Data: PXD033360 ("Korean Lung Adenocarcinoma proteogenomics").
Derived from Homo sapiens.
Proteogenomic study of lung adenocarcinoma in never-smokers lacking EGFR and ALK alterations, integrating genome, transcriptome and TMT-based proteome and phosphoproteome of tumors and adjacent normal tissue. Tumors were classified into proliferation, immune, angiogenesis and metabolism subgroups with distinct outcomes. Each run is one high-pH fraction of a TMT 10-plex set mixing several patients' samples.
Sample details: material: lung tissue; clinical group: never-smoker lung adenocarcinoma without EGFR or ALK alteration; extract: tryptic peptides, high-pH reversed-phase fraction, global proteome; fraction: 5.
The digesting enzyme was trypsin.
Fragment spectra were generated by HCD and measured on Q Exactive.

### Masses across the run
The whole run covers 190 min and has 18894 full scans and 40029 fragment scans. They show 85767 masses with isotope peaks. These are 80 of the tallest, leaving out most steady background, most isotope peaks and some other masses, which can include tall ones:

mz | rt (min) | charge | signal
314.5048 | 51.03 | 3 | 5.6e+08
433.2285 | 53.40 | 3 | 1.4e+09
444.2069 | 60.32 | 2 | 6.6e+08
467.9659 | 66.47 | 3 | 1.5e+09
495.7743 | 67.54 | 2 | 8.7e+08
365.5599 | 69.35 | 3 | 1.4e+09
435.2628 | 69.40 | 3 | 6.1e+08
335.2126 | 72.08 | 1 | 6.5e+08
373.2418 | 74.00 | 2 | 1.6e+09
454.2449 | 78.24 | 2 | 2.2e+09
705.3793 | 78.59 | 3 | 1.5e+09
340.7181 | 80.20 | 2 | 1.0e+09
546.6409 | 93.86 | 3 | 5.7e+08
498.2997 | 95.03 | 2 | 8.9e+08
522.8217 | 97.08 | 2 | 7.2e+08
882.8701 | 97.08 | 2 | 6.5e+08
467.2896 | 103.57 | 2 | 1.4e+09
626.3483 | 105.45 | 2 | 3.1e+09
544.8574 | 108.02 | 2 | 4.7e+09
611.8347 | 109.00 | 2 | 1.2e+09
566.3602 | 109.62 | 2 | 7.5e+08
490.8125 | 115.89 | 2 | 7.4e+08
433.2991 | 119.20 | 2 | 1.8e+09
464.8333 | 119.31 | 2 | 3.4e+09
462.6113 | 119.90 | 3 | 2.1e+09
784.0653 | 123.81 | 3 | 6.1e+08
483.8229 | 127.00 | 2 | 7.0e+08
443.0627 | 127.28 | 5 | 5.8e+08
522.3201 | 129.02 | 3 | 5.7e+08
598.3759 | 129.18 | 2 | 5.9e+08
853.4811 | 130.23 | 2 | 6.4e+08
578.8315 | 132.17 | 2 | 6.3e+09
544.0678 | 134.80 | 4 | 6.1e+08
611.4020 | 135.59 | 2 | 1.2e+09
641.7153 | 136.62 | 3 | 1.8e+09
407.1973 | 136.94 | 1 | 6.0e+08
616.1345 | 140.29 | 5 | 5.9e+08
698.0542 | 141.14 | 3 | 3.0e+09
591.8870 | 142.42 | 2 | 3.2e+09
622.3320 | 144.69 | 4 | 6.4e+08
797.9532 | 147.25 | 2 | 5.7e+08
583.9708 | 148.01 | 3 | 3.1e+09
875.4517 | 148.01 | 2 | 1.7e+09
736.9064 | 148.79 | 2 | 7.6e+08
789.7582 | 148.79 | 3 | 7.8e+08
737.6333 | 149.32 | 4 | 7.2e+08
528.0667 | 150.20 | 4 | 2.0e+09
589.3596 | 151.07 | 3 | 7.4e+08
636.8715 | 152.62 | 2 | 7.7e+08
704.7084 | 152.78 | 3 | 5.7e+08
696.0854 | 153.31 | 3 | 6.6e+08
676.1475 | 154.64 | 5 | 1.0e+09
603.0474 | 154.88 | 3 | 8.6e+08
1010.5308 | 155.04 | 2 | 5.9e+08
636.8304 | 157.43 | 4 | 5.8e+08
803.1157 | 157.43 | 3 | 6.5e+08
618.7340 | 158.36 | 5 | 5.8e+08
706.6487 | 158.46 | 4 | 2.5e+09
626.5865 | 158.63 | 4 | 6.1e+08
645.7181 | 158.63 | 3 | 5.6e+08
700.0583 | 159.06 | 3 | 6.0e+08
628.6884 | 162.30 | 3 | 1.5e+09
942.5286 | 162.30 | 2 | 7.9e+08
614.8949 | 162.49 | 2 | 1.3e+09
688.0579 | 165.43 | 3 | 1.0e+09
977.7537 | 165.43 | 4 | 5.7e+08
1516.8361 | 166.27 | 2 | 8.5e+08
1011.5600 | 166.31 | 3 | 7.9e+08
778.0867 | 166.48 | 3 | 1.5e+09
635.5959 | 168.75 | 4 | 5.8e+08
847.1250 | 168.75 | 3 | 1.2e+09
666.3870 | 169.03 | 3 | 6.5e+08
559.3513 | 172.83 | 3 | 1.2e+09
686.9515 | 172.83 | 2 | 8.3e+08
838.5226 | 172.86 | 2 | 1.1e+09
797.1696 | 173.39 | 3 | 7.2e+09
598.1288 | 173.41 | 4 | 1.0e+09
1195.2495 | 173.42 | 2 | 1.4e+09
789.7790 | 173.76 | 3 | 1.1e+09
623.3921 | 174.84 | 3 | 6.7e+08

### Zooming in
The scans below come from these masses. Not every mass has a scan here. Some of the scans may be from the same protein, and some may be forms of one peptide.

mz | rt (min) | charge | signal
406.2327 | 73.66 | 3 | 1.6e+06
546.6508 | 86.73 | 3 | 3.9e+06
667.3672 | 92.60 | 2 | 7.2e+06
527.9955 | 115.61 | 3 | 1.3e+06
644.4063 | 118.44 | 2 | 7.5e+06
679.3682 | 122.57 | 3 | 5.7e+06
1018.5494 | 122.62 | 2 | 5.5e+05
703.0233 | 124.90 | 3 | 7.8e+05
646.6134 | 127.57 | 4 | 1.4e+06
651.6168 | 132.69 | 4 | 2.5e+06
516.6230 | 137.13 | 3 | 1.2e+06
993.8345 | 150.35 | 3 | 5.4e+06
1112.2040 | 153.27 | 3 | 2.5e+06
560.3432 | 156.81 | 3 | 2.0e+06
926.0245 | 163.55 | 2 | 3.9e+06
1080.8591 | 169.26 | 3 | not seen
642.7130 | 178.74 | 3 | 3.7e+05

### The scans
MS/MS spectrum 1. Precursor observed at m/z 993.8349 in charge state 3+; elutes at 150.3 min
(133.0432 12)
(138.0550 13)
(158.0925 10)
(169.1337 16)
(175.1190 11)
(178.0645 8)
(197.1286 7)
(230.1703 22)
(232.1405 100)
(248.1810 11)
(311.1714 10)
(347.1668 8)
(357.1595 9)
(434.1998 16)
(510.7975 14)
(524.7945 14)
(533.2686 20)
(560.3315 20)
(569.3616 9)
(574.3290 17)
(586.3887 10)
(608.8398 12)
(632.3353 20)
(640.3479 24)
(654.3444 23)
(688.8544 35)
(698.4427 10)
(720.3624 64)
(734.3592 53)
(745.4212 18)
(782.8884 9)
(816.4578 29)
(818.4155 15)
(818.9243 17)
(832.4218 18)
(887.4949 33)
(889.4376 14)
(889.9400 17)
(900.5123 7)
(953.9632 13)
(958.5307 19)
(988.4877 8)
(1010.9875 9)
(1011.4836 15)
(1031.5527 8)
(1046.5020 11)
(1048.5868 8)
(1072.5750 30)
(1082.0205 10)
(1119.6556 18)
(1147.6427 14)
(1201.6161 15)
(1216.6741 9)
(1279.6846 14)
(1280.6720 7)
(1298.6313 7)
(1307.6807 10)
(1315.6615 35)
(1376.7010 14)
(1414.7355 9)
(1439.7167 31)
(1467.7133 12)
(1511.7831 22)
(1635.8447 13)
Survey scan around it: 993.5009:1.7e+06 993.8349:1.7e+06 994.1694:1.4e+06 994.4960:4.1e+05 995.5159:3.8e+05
Fragment ions:
ion	m/z
y1	175.1190
y2	232.1405
y3	347.1668
y4	434.1998
y5	533.2686
y6	632.3353
y7	745.4212
y8	816.4578
y9	887.4949
y10	958.5307
y11	1072.5750
y12	1201.6161
y13	1315.6615
y14	1414.7355
y15	1511.7831
b3	586.3887
b7	1048.5868
b7++	524.7945
b8	1147.6427
b8++	574.3290
b9	1307.6807
b9++	654.3444
b10	1467.7133
b10++	734.3592
b11++	782.8884
b12++	832.4218
b13++	889.4376
b14++	953.9632
b15++	1010.9875
b16++	1046.5020
b17++	1082.0205
y1-NH3	158.0925
y13-NH3	1298.6313
b3-NH3	569.3616
b6-NH3	900.5123
b7-NH3	1031.5527
a8	1119.6556
a9	1279.6846
a10	1439.7167
int PV-CO	169.1337
int PV	197.1286
int PVN	311.1714
int C[Carbamidomethyl]PV	357.1595
C(cam) immonium	133.0432
tag ion	230.1703
b13++ isotope	889.9400
b15++ isotope	1011.4836
Matches:
1. [TMT6plex]-TVRPFSMVC[Carbamidomethyl]C[Carbamidomethyl]PVNENAAALVVSDGR via the M+1 peak, probability 0.99
Source protein: WD repeat-containing protein 11 (WDR11, Q9BZH6)

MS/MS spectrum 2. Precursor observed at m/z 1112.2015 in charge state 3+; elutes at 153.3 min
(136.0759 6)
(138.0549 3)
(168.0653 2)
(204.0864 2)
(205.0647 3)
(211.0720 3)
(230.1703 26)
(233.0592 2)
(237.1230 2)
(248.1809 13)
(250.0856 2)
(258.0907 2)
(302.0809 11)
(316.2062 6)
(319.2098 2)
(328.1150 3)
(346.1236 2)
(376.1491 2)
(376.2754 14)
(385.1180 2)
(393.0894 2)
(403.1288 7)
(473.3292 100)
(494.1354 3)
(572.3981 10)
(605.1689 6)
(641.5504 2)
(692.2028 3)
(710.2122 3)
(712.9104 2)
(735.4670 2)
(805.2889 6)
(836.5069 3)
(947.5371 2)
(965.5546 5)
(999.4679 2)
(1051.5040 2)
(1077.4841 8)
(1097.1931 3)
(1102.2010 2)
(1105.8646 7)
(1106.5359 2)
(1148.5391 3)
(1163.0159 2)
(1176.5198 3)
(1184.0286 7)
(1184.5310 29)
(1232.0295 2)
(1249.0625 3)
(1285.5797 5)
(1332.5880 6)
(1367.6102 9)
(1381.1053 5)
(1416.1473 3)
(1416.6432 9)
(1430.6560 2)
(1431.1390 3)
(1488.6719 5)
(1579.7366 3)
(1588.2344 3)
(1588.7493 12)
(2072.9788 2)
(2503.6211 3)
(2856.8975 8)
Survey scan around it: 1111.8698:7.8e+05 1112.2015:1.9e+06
Fragment ions: nothing assigned
Matches: none found

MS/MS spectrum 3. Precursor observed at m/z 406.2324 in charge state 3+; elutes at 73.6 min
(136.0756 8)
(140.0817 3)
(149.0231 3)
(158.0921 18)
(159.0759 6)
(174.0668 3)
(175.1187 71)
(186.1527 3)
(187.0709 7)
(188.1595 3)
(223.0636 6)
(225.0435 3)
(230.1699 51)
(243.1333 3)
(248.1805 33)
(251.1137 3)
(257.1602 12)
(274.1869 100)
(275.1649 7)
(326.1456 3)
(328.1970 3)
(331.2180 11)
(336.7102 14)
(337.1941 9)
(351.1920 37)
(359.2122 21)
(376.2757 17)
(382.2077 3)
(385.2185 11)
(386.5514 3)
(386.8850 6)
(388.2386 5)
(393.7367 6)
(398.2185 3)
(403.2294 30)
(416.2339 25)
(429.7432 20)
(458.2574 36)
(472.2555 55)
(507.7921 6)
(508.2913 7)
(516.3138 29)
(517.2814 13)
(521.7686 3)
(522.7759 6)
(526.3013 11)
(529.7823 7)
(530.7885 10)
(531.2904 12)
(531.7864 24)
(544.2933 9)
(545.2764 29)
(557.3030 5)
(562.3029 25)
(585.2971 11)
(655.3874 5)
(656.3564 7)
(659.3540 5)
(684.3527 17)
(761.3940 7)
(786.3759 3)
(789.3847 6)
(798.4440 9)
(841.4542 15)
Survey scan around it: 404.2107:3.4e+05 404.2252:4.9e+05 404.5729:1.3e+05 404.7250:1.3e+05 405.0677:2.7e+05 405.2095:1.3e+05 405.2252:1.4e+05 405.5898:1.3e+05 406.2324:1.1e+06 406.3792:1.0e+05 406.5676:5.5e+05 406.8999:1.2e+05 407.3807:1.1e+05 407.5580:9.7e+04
Fragment ions:
ion	m/z
y1	175.1187
y2	274.1869
y3	403.2294
y4	516.3138
y5++	336.7102
y7++	429.7432
b1	359.2122
b2	416.2339
b3	545.2764
b4++	351.1920
b6++	472.2555
y1-NH3	158.0921
y2-NH3	257.1602
y3-H2O	385.2185
y5-NH3	655.3874
y5-NH3++	328.1970
y7-NH3	841.4542
b4-NH3	684.3527
a1	331.2180
a2	388.2386
a3	517.2814
int GE-CO	159.0759
int GE	187.0709
int LE	243.1333
tag ion	230.1699
Matches:
1. [TMT6plex]-EGERLEVR, probability 0.99
Source protein: Cytoplasmic FMR1-interacting protein 2 (CYFIP2, Q96F07)

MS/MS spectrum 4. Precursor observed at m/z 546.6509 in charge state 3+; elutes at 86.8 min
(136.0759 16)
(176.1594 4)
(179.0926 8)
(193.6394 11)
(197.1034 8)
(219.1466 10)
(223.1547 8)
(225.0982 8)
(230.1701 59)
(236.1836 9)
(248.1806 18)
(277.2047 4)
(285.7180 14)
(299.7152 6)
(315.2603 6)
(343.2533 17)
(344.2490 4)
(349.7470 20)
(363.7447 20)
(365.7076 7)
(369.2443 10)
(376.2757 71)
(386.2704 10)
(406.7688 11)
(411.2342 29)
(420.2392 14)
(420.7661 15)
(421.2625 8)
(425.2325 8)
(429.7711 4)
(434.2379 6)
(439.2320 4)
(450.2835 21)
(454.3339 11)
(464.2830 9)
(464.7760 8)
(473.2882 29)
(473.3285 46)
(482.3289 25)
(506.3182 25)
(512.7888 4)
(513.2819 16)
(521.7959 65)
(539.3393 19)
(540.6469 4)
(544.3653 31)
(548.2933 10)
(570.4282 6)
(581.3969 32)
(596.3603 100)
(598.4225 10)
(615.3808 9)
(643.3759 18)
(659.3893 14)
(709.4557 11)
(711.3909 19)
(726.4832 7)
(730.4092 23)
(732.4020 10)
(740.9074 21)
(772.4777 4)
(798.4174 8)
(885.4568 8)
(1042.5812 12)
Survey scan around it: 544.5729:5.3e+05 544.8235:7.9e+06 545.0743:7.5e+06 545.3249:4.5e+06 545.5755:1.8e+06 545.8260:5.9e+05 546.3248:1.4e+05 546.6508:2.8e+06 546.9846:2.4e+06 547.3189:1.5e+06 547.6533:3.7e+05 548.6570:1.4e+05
Fragment ions:
ion	m/z
y1	376.2757
y2	539.3393
y3	596.3603
y4	711.3909
y5	798.4174
b1	386.2704
b1++	193.6394
b3	598.4225
b3++	299.7152
b4	726.4832
b4++	363.7447
b5++	420.7661
b6++	464.2830
b7	1042.5812
b7++	521.7959
b2-NH3	482.3289
b3-NH3	581.3969
b4-NH3	709.4557
b7-H2O++	512.7888
b7-NH3++	513.2819
a3	570.4282
p-H2O+++	540.6469
Y immonium	136.0759
tag ion	230.1701
Matches:
1. [TMT6plex]-RIVQNSN[Deamidated]GYK[TMT6plex], probability 0.99
Source protein: UDP-glucose 6-dehydrogenase (UGDH, O60701)

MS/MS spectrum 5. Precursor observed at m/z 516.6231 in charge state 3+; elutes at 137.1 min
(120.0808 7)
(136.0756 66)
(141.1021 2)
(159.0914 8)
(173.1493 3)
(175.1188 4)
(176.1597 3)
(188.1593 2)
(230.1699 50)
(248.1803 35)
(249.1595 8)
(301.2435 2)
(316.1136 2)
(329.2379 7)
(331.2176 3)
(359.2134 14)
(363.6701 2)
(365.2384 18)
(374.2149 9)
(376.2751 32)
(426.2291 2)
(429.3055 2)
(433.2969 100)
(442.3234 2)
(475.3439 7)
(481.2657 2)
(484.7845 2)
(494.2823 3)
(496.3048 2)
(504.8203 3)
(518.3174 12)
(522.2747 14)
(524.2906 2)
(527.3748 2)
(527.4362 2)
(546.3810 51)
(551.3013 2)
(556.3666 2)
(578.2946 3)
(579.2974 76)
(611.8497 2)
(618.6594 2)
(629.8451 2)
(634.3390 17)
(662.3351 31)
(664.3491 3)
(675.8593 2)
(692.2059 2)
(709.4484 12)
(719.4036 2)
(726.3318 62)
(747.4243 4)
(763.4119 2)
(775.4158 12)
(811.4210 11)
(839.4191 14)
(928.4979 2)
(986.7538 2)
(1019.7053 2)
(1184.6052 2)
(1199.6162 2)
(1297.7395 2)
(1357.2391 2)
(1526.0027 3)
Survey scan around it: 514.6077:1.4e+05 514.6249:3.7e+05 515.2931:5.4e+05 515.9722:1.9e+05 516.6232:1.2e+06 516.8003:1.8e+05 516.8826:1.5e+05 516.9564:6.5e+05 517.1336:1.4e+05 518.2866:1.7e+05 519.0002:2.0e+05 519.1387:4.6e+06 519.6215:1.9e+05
Fragment ions:
ion	m/z
y1	376.2751
y2	433.2969
y3	546.3810
y4	709.4484
b1	359.2134
b2	522.2747
b3	579.2974
b4	726.3318
b5	839.4191
b4-CH4SO	662.3351
b5-CH4SO	775.4158
a1	331.2176
a2	494.2823
a3	551.3013
a5	811.4210
Y immonium	136.0756
tag ion	230.1699
Matches:
1. [TMT6plex]-EYGM[Oxidation]IYLGK[TMT6plex], probability 0.99
Source protein: Staphylococcal nuclease domain-containing protein 1 (SND1, Q7KZF4)

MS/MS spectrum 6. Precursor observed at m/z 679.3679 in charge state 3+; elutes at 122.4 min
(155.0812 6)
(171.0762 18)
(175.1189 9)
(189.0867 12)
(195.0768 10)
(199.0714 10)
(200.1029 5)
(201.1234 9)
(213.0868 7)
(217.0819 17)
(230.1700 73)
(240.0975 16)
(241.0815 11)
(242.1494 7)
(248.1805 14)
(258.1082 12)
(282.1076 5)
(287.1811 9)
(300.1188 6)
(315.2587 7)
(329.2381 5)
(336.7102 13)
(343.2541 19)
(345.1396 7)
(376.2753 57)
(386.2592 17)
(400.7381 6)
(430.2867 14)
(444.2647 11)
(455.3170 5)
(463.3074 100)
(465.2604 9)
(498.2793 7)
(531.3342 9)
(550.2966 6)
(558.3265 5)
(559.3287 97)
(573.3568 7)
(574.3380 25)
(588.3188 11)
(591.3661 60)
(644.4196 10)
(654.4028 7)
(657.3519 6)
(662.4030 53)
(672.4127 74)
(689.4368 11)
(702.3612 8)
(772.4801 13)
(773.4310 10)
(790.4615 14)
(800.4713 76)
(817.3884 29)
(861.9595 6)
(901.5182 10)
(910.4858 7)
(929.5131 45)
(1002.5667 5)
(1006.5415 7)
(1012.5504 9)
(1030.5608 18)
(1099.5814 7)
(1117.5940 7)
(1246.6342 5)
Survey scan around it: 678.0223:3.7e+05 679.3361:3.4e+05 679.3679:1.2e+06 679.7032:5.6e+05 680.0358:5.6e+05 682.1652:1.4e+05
Fragment ions:
ion	m/z
y1	376.2753
y2	463.3074
y3	591.3661
y4	662.4030
y5	790.4615
y7	1006.5415
b1	343.2541
b2	430.2867
b3	559.3287
b4	672.4127
b5	800.4713
b6	929.5131
b7	1030.5608
b8	1117.5940
b9	1246.6342
y3-H2O	573.3568
y3-NH3	574.3380
y3-H2O++	287.1811
y5-NH3	773.4310
b4-H2O	654.4028
b7-H2O	1012.5504
b8-H2O	1099.5814
a1	315.2587
a3	531.3342
a4	644.4196
a5	772.4801
a6	901.5182
a7	1002.5667
int TS-H2O	171.0762
int TS	189.0867
int SE-H2O	199.0714
int QA	200.1029
int SE	217.0819
int QE-H2O	240.0975
int LQ	242.1494
int QE	258.1082
int SEQ	345.1396
tag ion	230.1700
Matches:
1. [TMT6plex]-LSELQETSEQAQSK[TMT6plex], probability 0.99
Source protein: FK506-binding protein 15 (FKBP15, Q5T1M5)

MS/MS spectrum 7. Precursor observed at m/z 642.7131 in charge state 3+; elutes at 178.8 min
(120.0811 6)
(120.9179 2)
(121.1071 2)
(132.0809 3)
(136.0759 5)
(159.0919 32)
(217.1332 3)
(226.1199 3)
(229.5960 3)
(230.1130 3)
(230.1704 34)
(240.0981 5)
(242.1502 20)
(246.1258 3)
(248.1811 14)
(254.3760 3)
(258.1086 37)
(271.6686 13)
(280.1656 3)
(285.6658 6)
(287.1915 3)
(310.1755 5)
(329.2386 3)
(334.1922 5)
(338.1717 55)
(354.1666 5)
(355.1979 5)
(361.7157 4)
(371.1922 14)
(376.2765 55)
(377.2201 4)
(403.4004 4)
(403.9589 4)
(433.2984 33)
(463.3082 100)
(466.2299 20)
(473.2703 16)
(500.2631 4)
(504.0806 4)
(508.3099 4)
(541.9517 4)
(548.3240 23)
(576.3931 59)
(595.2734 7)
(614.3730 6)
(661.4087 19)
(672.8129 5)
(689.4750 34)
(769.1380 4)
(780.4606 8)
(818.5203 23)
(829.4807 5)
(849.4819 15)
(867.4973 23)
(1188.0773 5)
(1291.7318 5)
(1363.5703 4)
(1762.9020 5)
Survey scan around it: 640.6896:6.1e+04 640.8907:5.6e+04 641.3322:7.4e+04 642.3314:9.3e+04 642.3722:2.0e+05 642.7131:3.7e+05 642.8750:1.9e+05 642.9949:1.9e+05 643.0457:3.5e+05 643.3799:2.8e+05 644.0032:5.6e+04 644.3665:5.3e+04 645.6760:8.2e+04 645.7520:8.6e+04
Fragment ions:
ion	m/z
y1	376.2765
y2	433.2984
y3	548.3240
y4	661.4087
b1	287.1915
b2	473.2703
b5	780.4606
b6	867.4973
b6-H2O	849.4819
W immonium	159.0919
tag ion	230.1704
Matches:
1. [TMT6plex]-GWPPLSWLVIDGK[TMT6plex], probability 0.99
Source protein: Disco-interacting protein 2 homolog A (DIP2A, Q14689)

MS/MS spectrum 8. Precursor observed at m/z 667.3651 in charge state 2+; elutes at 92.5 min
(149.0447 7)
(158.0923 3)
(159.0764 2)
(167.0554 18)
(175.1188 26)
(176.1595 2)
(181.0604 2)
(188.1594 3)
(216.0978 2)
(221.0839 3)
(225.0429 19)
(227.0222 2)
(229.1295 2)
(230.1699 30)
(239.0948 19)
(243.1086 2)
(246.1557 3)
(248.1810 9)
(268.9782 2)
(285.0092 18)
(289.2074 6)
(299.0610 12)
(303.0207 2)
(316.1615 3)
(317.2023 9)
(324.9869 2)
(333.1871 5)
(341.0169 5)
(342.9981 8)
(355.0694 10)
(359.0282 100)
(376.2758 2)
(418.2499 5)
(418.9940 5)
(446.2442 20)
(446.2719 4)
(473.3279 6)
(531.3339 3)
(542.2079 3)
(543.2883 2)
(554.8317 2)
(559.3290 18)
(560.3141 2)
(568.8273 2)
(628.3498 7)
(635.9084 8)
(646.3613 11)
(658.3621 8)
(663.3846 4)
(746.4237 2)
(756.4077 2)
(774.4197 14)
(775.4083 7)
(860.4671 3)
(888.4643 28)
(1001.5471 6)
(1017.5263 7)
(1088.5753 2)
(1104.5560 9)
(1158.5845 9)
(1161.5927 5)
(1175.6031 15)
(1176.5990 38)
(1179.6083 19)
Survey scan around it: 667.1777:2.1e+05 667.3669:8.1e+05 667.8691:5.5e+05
Fragment ions:
ion	m/z
y1	175.1188
y2	246.1557
y3	333.1871
y4	446.2719
y5	560.3141
y7	775.4083
y9	1017.5263
b1	317.2023
b2	446.2442
b3	559.3290
b4	646.3613
b5	774.4197
b6	888.4643
b7	1001.5471
b8	1088.5753
y1-NH3	158.0923
y2-NH3	229.1295
y3-NH3	316.1615
y5-NH3	543.2883
b4-H2O	628.3498
b5-H2O	756.4077
a1	289.2074
a2	418.2499
a3	531.3339
a5	746.4237
a6	860.4671
p-H2O++	658.3621
tag ion	230.1699
Matches:
1. [TMT6plex]-SELSQNISAR, probability 0.99
Source protein: WD repeat-containing protein 11 (WDR11, Q9BZH6)

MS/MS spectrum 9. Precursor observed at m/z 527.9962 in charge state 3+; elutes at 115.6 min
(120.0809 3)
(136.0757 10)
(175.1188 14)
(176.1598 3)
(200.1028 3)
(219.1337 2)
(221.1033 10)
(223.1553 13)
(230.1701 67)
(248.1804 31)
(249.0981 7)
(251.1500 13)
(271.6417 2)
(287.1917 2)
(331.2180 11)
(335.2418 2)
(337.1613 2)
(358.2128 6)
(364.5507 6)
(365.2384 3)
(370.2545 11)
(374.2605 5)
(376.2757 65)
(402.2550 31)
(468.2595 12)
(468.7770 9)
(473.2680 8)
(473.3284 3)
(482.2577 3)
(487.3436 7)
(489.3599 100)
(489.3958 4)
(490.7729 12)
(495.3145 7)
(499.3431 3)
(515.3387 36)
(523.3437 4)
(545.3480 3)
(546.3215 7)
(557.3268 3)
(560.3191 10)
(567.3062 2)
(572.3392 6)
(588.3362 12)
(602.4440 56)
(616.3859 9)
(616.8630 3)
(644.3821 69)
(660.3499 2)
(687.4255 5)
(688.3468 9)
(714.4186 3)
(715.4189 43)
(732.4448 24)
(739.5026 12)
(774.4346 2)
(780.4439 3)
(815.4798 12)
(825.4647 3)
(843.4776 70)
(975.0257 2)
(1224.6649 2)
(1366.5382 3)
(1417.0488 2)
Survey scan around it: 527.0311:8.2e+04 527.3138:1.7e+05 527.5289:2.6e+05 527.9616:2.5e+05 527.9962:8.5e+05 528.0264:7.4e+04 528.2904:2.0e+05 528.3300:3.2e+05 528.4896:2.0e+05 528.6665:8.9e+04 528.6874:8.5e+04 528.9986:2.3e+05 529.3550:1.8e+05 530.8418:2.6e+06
Fragment ions:
ion	m/z
y1	376.2757
y2	489.3599
y3	602.4440
y4	739.5026
y4++	370.2545
b1	331.2180
b2	402.2550
b3	515.3387
b4	644.3821
b5	715.4189
b6	843.4776
b7++	490.7729
b6-H2O	825.4647
b7-NH3++	482.2577
a2	374.2605
a3	487.3436
a4	616.3859
a5	687.4255
a6	815.4798
int AQ	200.1028
int HL-CO	223.1553
int HL	251.1500
int AQH	337.1613
tag ion	230.1701
Matches:
1. [TMT6plex]-TAIEAQHLLK[TMT6plex], probability 0.99
Source protein: Glycogen [starch] synthase, muscle (GYS1, P13807)

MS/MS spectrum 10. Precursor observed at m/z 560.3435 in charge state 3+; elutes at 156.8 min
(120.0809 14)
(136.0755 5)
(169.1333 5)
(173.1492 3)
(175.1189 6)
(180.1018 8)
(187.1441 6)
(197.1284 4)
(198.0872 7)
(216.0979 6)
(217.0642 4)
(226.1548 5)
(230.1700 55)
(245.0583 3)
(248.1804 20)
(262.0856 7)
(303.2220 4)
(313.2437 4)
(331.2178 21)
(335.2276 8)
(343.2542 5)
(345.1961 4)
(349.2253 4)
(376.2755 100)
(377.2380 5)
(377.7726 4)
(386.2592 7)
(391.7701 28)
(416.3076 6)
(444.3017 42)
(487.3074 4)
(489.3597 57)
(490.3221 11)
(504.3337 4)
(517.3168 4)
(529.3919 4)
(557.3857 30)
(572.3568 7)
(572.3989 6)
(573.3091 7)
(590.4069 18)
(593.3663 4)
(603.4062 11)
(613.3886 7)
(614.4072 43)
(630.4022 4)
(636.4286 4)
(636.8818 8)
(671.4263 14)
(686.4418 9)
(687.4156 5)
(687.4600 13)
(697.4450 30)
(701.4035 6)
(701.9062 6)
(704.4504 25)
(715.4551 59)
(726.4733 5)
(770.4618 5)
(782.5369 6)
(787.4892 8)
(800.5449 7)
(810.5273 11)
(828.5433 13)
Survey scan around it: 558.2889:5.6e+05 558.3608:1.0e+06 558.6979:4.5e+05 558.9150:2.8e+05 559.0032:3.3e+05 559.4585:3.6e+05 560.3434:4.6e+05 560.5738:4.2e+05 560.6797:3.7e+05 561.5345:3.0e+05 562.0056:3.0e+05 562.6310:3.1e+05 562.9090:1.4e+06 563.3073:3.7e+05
Fragment ions:
ion	m/z
y1	376.2755
y2	489.3597
y3	590.4069
y4	704.4504
b1	331.2178
b2	444.3017
b3	557.3857
b4	614.4072
b5	715.4551
b6	828.5433
y3-H2O	572.3989
y4-H2O	686.4418
y5-CH4SO	787.4892
b5-H2O	697.4450
b6-H2O	810.5273
a1	303.2220
a2	416.3076
a3	529.3919
a5	687.4600
a6	800.5449
int NT-H2O	198.0872
int NT	216.0979
int M[Oxidation]N	262.0856
tag ion	230.1700
Matches:
1. [TMT6plex]-TILGTIM[Oxidation]NTIK[TMT6plex], probability 0.99
Source protein: FK506-binding protein 15 (FKBP15, Q5T1M5)

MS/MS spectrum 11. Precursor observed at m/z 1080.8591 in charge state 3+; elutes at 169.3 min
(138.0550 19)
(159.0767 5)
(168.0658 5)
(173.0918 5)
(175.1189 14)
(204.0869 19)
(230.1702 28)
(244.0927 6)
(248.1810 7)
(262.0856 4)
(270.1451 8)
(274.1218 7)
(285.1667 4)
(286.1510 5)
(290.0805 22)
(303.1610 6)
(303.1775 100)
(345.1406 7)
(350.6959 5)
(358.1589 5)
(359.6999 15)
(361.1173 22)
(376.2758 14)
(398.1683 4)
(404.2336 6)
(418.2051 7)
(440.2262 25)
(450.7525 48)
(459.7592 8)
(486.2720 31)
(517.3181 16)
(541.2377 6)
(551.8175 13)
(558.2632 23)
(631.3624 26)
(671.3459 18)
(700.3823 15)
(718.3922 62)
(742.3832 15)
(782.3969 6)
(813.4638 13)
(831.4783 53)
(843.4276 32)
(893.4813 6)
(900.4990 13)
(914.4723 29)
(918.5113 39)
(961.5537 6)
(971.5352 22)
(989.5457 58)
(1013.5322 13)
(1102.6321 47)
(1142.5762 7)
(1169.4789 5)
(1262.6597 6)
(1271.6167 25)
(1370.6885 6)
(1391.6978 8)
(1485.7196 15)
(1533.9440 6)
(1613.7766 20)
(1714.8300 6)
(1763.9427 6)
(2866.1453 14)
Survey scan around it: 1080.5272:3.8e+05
Fragment ions:
ion	m/z
y1	175.1189
y2	303.1775
y3	418.2051
b2	404.2336
b3	517.3181
b4	631.3624
b5	718.3922
b6	831.4783
b7	918.5113
b8	989.5457
b9	1102.6321
b10	1262.6597
b11	1391.6978
y2-H2O	285.1667
y2-NH3	286.1510
y4-H2O++	274.1218
y5-CH4SO	558.2632
y6-CH4SO	671.3459
y7-CH4SO	742.3832
y8-CH4SO	843.4276
y9-CH4SO	914.4723
y10-CH4SO	1013.5322
y11-CH4SO	1142.5762
y12-CH4SO	1271.6167
y13-CH4SO	1370.6885
y14-CH4SO	1485.7196
y16-CH4SO	1613.7766
y17-CH4SO	1714.8300
b5-H2O	700.3823
b6-H2O	813.4638
b7-H2O	900.4990
b8-H2O	971.5352
a8	961.5537
int SA	159.0767
int AT	173.0918
int DQ	244.0927
int C[Carbamidomethyl]E-CO	262.0856
int C[Carbamidomethyl]E	290.0805
int TGAD	345.1406
int VEE	358.1589
int C[Carbamidomethyl]EA	361.1173
tag ion	230.1702
Matches:
1. [TMT6plex]-SSINSISALC[Carbamidomethyl]EATGADVEEVATAIGM[Oxidation]DQR, probability 0.90
Source protein: UDP-glucose 6-dehydrogenase (UGDH, O60701)

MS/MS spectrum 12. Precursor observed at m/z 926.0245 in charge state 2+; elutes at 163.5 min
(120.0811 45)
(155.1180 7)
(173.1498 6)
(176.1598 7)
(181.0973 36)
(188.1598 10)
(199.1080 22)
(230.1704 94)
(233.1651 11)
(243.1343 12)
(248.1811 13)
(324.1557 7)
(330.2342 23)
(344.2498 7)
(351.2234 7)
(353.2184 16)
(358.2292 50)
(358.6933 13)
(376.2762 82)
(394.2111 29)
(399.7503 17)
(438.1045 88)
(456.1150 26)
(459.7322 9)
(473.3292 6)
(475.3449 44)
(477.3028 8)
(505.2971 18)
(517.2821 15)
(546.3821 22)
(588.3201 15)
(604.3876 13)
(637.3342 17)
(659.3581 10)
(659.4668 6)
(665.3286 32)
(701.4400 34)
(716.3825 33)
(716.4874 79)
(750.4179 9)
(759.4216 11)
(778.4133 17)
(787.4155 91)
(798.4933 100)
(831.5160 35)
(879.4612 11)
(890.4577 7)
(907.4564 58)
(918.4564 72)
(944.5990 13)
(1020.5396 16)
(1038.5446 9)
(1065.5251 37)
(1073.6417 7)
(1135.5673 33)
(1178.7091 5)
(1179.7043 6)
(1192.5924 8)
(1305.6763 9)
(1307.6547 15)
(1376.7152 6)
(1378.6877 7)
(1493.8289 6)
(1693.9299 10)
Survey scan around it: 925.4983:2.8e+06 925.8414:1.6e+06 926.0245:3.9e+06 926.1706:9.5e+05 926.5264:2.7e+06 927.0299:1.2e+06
Fragment ions:
ion	m/z
y1	376.2762
y2	475.3449
y3	546.3821
y4	659.4668
y5	716.4874
y6	831.5160
y7	944.5990
y8	1073.6417
y11	1493.8289
b1	358.2292
b2	505.2971
b3	665.3286
b4	778.4133
b5	907.4564
b6	1020.5396
b7	1135.5673
b8	1192.5924
b9	1305.6763
b10	1376.7152
a1	330.2342
a2	477.3028
a3	637.3342
a4	750.4179
a5	879.4612
F immonium	120.0811
tag ion	230.1704
Matches:
1. [TMT6plex]-QFC[Carbamidomethyl]LELN[Deamidated]GLAVK[TMT6plex], probability 0.99
Source protein: MOB-like protein phocein (MOB4, Q9Y3A3)

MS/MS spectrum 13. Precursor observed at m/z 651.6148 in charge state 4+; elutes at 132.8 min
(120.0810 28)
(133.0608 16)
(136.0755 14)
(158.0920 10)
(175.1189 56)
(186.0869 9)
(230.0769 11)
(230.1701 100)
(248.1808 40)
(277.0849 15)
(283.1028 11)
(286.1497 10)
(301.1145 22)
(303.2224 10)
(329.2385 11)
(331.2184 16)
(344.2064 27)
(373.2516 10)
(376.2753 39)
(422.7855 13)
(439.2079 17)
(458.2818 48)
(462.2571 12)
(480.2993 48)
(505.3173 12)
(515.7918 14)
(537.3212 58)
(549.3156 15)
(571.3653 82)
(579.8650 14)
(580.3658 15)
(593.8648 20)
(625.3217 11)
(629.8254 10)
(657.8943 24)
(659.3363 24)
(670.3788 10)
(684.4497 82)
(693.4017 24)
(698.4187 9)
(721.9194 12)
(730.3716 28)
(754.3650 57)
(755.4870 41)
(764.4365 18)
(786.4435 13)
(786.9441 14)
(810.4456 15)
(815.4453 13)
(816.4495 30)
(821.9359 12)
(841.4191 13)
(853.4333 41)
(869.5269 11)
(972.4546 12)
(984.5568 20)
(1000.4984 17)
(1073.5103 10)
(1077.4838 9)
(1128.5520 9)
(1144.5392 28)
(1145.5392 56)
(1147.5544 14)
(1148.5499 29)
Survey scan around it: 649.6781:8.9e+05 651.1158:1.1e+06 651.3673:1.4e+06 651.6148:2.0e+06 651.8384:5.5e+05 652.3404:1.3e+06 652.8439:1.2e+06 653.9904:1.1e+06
Fragment ions:
ion	m/z
y1	175.1189
y5++	344.2064
y6	816.4495
y8++	515.7918
y14++	821.9359
b1	331.2184
b3++	373.2516
b4++	422.7855
b5++	480.2993
b6++	537.3212
b7++	593.8648
b8++	657.8943
b10++	721.9194
b11++	786.4435
y1-NH3	158.0920
y5-NH3	670.3788
a1	303.2224
tag ion	230.1701
b11++ isotope	786.9441
Matches:
1. [TMT6plex]-TGK[TMT6plex]VDNIQAGELTEGIWRR via the M+2 peak, probability 0.90
Source protein: FACT complex subunit SSRP1 (SSRP1, Q08945)

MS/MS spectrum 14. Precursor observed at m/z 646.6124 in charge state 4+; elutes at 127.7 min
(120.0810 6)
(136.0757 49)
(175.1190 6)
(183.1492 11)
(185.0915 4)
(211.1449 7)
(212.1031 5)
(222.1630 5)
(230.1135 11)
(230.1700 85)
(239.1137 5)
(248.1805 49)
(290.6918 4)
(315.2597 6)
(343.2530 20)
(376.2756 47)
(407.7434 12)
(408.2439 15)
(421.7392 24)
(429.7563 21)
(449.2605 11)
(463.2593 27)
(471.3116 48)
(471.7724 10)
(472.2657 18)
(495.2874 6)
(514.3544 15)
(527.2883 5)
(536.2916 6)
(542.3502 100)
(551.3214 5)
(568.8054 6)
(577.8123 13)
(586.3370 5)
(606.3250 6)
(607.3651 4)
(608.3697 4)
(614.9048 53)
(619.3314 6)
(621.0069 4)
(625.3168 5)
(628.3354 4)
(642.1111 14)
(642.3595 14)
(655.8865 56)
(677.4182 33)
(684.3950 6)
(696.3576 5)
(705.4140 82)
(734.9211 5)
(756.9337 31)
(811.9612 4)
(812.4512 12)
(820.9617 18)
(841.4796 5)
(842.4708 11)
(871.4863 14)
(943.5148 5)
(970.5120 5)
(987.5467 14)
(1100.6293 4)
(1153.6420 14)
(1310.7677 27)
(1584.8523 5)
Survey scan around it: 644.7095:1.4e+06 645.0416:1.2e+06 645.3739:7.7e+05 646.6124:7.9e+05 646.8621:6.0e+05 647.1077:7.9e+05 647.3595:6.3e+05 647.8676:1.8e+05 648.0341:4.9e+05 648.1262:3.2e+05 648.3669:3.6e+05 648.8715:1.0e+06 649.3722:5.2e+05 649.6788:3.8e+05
Fragment ions:
ion	m/z
y1	376.2756
y4++	429.7563
y5	987.5467
y6	1100.6293
y7++	607.3651
y8	1310.7677
y8++	655.8865
y10++	756.9337
y11++	820.9617
y12++	871.4863
b1	343.2530
b2	471.3116
b3	542.3502
b4	705.4140
b5	842.4708
b5++	421.7392
b6	943.5148
b6++	472.2657
b7++	536.2916
y4-NH3	841.4796
y5-NH3	970.5120
y11-H2O++	811.9612
y11-NH3++	812.4512
b6-H2O++	463.2593
b7-H2O++	527.2883
b8-H2O++	577.8123
b9-H2O++	628.3354
a1	315.2597
a3	514.3544
a4	677.4182
p-H2O++++	642.1111
p-NH3++++	642.3595
int PL-CO	183.1492
int PL	211.1449
int TQ-H2O	212.1031
int TQ	230.1135
int HT	239.1137
Y immonium	136.0757
tag ion	230.1700
Matches:
1. [TMT6plex]-LQAYHTQTTPLIEYYRK[TMT6plex], probability 0.99
Source protein: Adenylate kinase 2, mitochondrial (AK2, P54819)

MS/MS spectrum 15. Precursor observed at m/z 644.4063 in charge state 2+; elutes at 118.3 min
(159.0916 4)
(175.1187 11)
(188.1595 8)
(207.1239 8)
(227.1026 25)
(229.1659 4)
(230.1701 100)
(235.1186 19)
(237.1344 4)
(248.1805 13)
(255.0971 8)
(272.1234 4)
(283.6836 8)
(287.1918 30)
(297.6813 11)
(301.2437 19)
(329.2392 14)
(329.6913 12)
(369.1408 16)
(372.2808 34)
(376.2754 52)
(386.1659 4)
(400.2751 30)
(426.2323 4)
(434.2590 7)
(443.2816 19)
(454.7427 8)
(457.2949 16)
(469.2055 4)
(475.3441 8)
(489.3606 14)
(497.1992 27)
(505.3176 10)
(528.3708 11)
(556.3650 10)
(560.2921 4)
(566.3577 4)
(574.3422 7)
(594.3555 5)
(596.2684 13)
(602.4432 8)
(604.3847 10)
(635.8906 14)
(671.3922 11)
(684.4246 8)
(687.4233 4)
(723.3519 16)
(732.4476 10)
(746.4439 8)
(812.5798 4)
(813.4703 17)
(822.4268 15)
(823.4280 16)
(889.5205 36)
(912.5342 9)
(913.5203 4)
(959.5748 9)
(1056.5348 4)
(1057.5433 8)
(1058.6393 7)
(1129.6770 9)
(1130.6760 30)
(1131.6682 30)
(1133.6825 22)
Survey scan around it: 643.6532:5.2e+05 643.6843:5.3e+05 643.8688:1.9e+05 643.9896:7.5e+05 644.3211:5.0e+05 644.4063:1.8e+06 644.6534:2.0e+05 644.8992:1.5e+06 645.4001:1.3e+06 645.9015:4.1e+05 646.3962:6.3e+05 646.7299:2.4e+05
Fragment ions:
ion	m/z
y1	376.2754
y2	475.3441
y3	604.3847
y4	732.4476
y6	959.5748
b1	329.2392
b2	443.2816
b3	556.3650
b4	684.4246
b5	813.4703
b6	912.5342
a1	301.2437
a3	528.3708
p-NH3++	635.8906
tag ion	230.1701
Matches:
1. [TMT6plex]-VNLQEVK[TMT6plex], probability 0.99
Source protein: WD repeat-containing protein 11 (WDR11, Q9BZH6)

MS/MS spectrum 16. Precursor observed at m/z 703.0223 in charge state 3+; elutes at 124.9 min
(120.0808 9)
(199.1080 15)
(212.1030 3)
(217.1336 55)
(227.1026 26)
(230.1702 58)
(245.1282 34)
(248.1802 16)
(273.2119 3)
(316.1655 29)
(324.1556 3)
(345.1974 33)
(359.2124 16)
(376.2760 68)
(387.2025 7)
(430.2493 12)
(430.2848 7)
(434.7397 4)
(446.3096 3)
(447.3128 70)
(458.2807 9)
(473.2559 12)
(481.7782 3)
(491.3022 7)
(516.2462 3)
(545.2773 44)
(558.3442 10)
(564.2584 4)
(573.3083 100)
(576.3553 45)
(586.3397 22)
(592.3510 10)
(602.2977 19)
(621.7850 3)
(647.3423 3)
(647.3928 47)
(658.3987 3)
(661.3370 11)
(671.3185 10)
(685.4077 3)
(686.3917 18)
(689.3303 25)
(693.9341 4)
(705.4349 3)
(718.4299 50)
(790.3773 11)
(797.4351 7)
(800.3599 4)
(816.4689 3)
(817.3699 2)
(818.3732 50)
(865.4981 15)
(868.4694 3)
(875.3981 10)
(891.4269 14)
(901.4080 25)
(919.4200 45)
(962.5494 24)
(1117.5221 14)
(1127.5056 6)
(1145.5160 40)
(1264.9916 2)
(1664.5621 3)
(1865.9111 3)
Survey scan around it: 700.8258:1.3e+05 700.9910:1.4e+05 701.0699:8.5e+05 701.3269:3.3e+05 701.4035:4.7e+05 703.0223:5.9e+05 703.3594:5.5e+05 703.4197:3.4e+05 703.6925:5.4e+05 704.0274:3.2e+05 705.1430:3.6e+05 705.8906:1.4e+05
Fragment ions:
ion	m/z
y1	376.2760
y2	447.3128
y3	576.3553
y4	647.3928
y5	718.4299
y6	865.4981
y7	962.5494
y7++	481.7782
b1	359.2124
b2	430.2493
b3	545.2773
b4	602.2977
b5	689.3303
b6	818.3732
b7	919.4200
b9	1145.5160
y2-NH3	430.2848
y3-H2O	558.3442
b5-H2O	671.3185
b6-H2O	800.3599
b7-H2O	901.4080
b9-H2O	1127.5056
a5	661.3370
a6	790.3773
a7	891.4269
a9	1117.5221
int TP	199.1080
int PF-CO	217.1336
int PE	227.1026
int PF	245.1282
int PFA	316.1655
int PEP	324.1556
int PFAA	387.2025
int PFAAE	516.2462
F immonium	120.0808
tag ion	230.1702
Matches:
1. [TMT6plex]-EADGSETPEPFAAEAK[TMT6plex], probability 0.99
Source protein: Staphylococcal nuclease domain-containing protein 1 (SND1, Q7KZF4)

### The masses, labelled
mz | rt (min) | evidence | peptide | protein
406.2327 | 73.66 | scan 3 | [TMT6plex]-EGERLEVR | CYFIP2
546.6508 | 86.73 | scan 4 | [TMT6plex]-RIVQNSN[Deamidated]GYK[TMT6plex] | UGDH
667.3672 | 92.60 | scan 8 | [TMT6plex]-SELSQNISAR | WDR11
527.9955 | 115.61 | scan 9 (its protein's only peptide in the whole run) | [TMT6plex]-TAIEAQHLLK[TMT6plex] | GYS1 (rests on one peptide)
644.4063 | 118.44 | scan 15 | [TMT6plex]-VNLQEVK[TMT6plex] | WDR11
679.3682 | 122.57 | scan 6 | [TMT6plex]-LSELQETSEQAQSK[TMT6plex] | FKBP15
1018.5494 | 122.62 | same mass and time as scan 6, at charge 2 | [TMT6plex]-LSELQETSEQAQSK[TMT6plex] | FKBP15
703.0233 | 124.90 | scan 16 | [TMT6plex]-EADGSETPEPFAAEAK[TMT6plex] | SND1
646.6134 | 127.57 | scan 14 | [TMT6plex]-LQAYHTQTTPLIEYYRK[TMT6plex] | AK2
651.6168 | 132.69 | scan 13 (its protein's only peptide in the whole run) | [TMT6plex]-TGK[TMT6plex]VDNIQAGELTEGIWRR via the M+2 peak | SSRP1 (rests on one peptide)
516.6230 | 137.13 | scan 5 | [TMT6plex]-EYGM[Oxidation]IYLGK[TMT6plex] | SND1
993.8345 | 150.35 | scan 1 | [TMT6plex]-TVRPFSMVC[Carbamidomethyl]C[Carbamidomethyl]PVNENAAALVVSDGR via the M+1 peak | WDR11
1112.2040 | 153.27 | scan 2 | unlabelled | -
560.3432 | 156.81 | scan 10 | [TMT6plex]-TILGTIM[Oxidation]NTIK[TMT6plex] | FKBP15
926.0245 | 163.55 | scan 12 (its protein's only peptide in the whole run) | [TMT6plex]-QFC[Carbamidomethyl]LELN[Deamidated]GLAVK[TMT6plex] | MOB4 (rests on one peptide)
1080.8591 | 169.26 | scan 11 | [TMT6plex]-SSINSISALC[Carbamidomethyl]EATGADVEEVATAIGM[Oxidation]DQR | UGDH
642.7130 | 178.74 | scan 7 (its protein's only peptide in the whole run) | [TMT6plex]-GWPPLSWLVIDGK[TMT6plex] | DIP2A (rests on one peptide)

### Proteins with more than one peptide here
- Scans 1, 8 and 15: 3 peptides of WD repeat-containing protein 11 (WDR11, Q9BZH6). These scans cover residues 355-379, 667-676 and 984-990 of its 1224 residues.
- Scans 4 and 11: 2 peptides of UDP-glucose 6-dehydrogenase (UGDH, O60701). These scans cover residues 115-124 and 232-260 of its 494 residues.
- Scans 5 and 16: 2 peptides of Staphylococcal nuclease domain-containing protein 1 (SND1, Q7KZF4). These scans cover residues 108-116 and 234-249 of its 910 residues.
- Scans 6 and 10: 2 peptides of FK506-binding protein 15 (FKBP15, Q5T1M5). These scans cover residues 694-707 and 912-922 of its 1219 residues.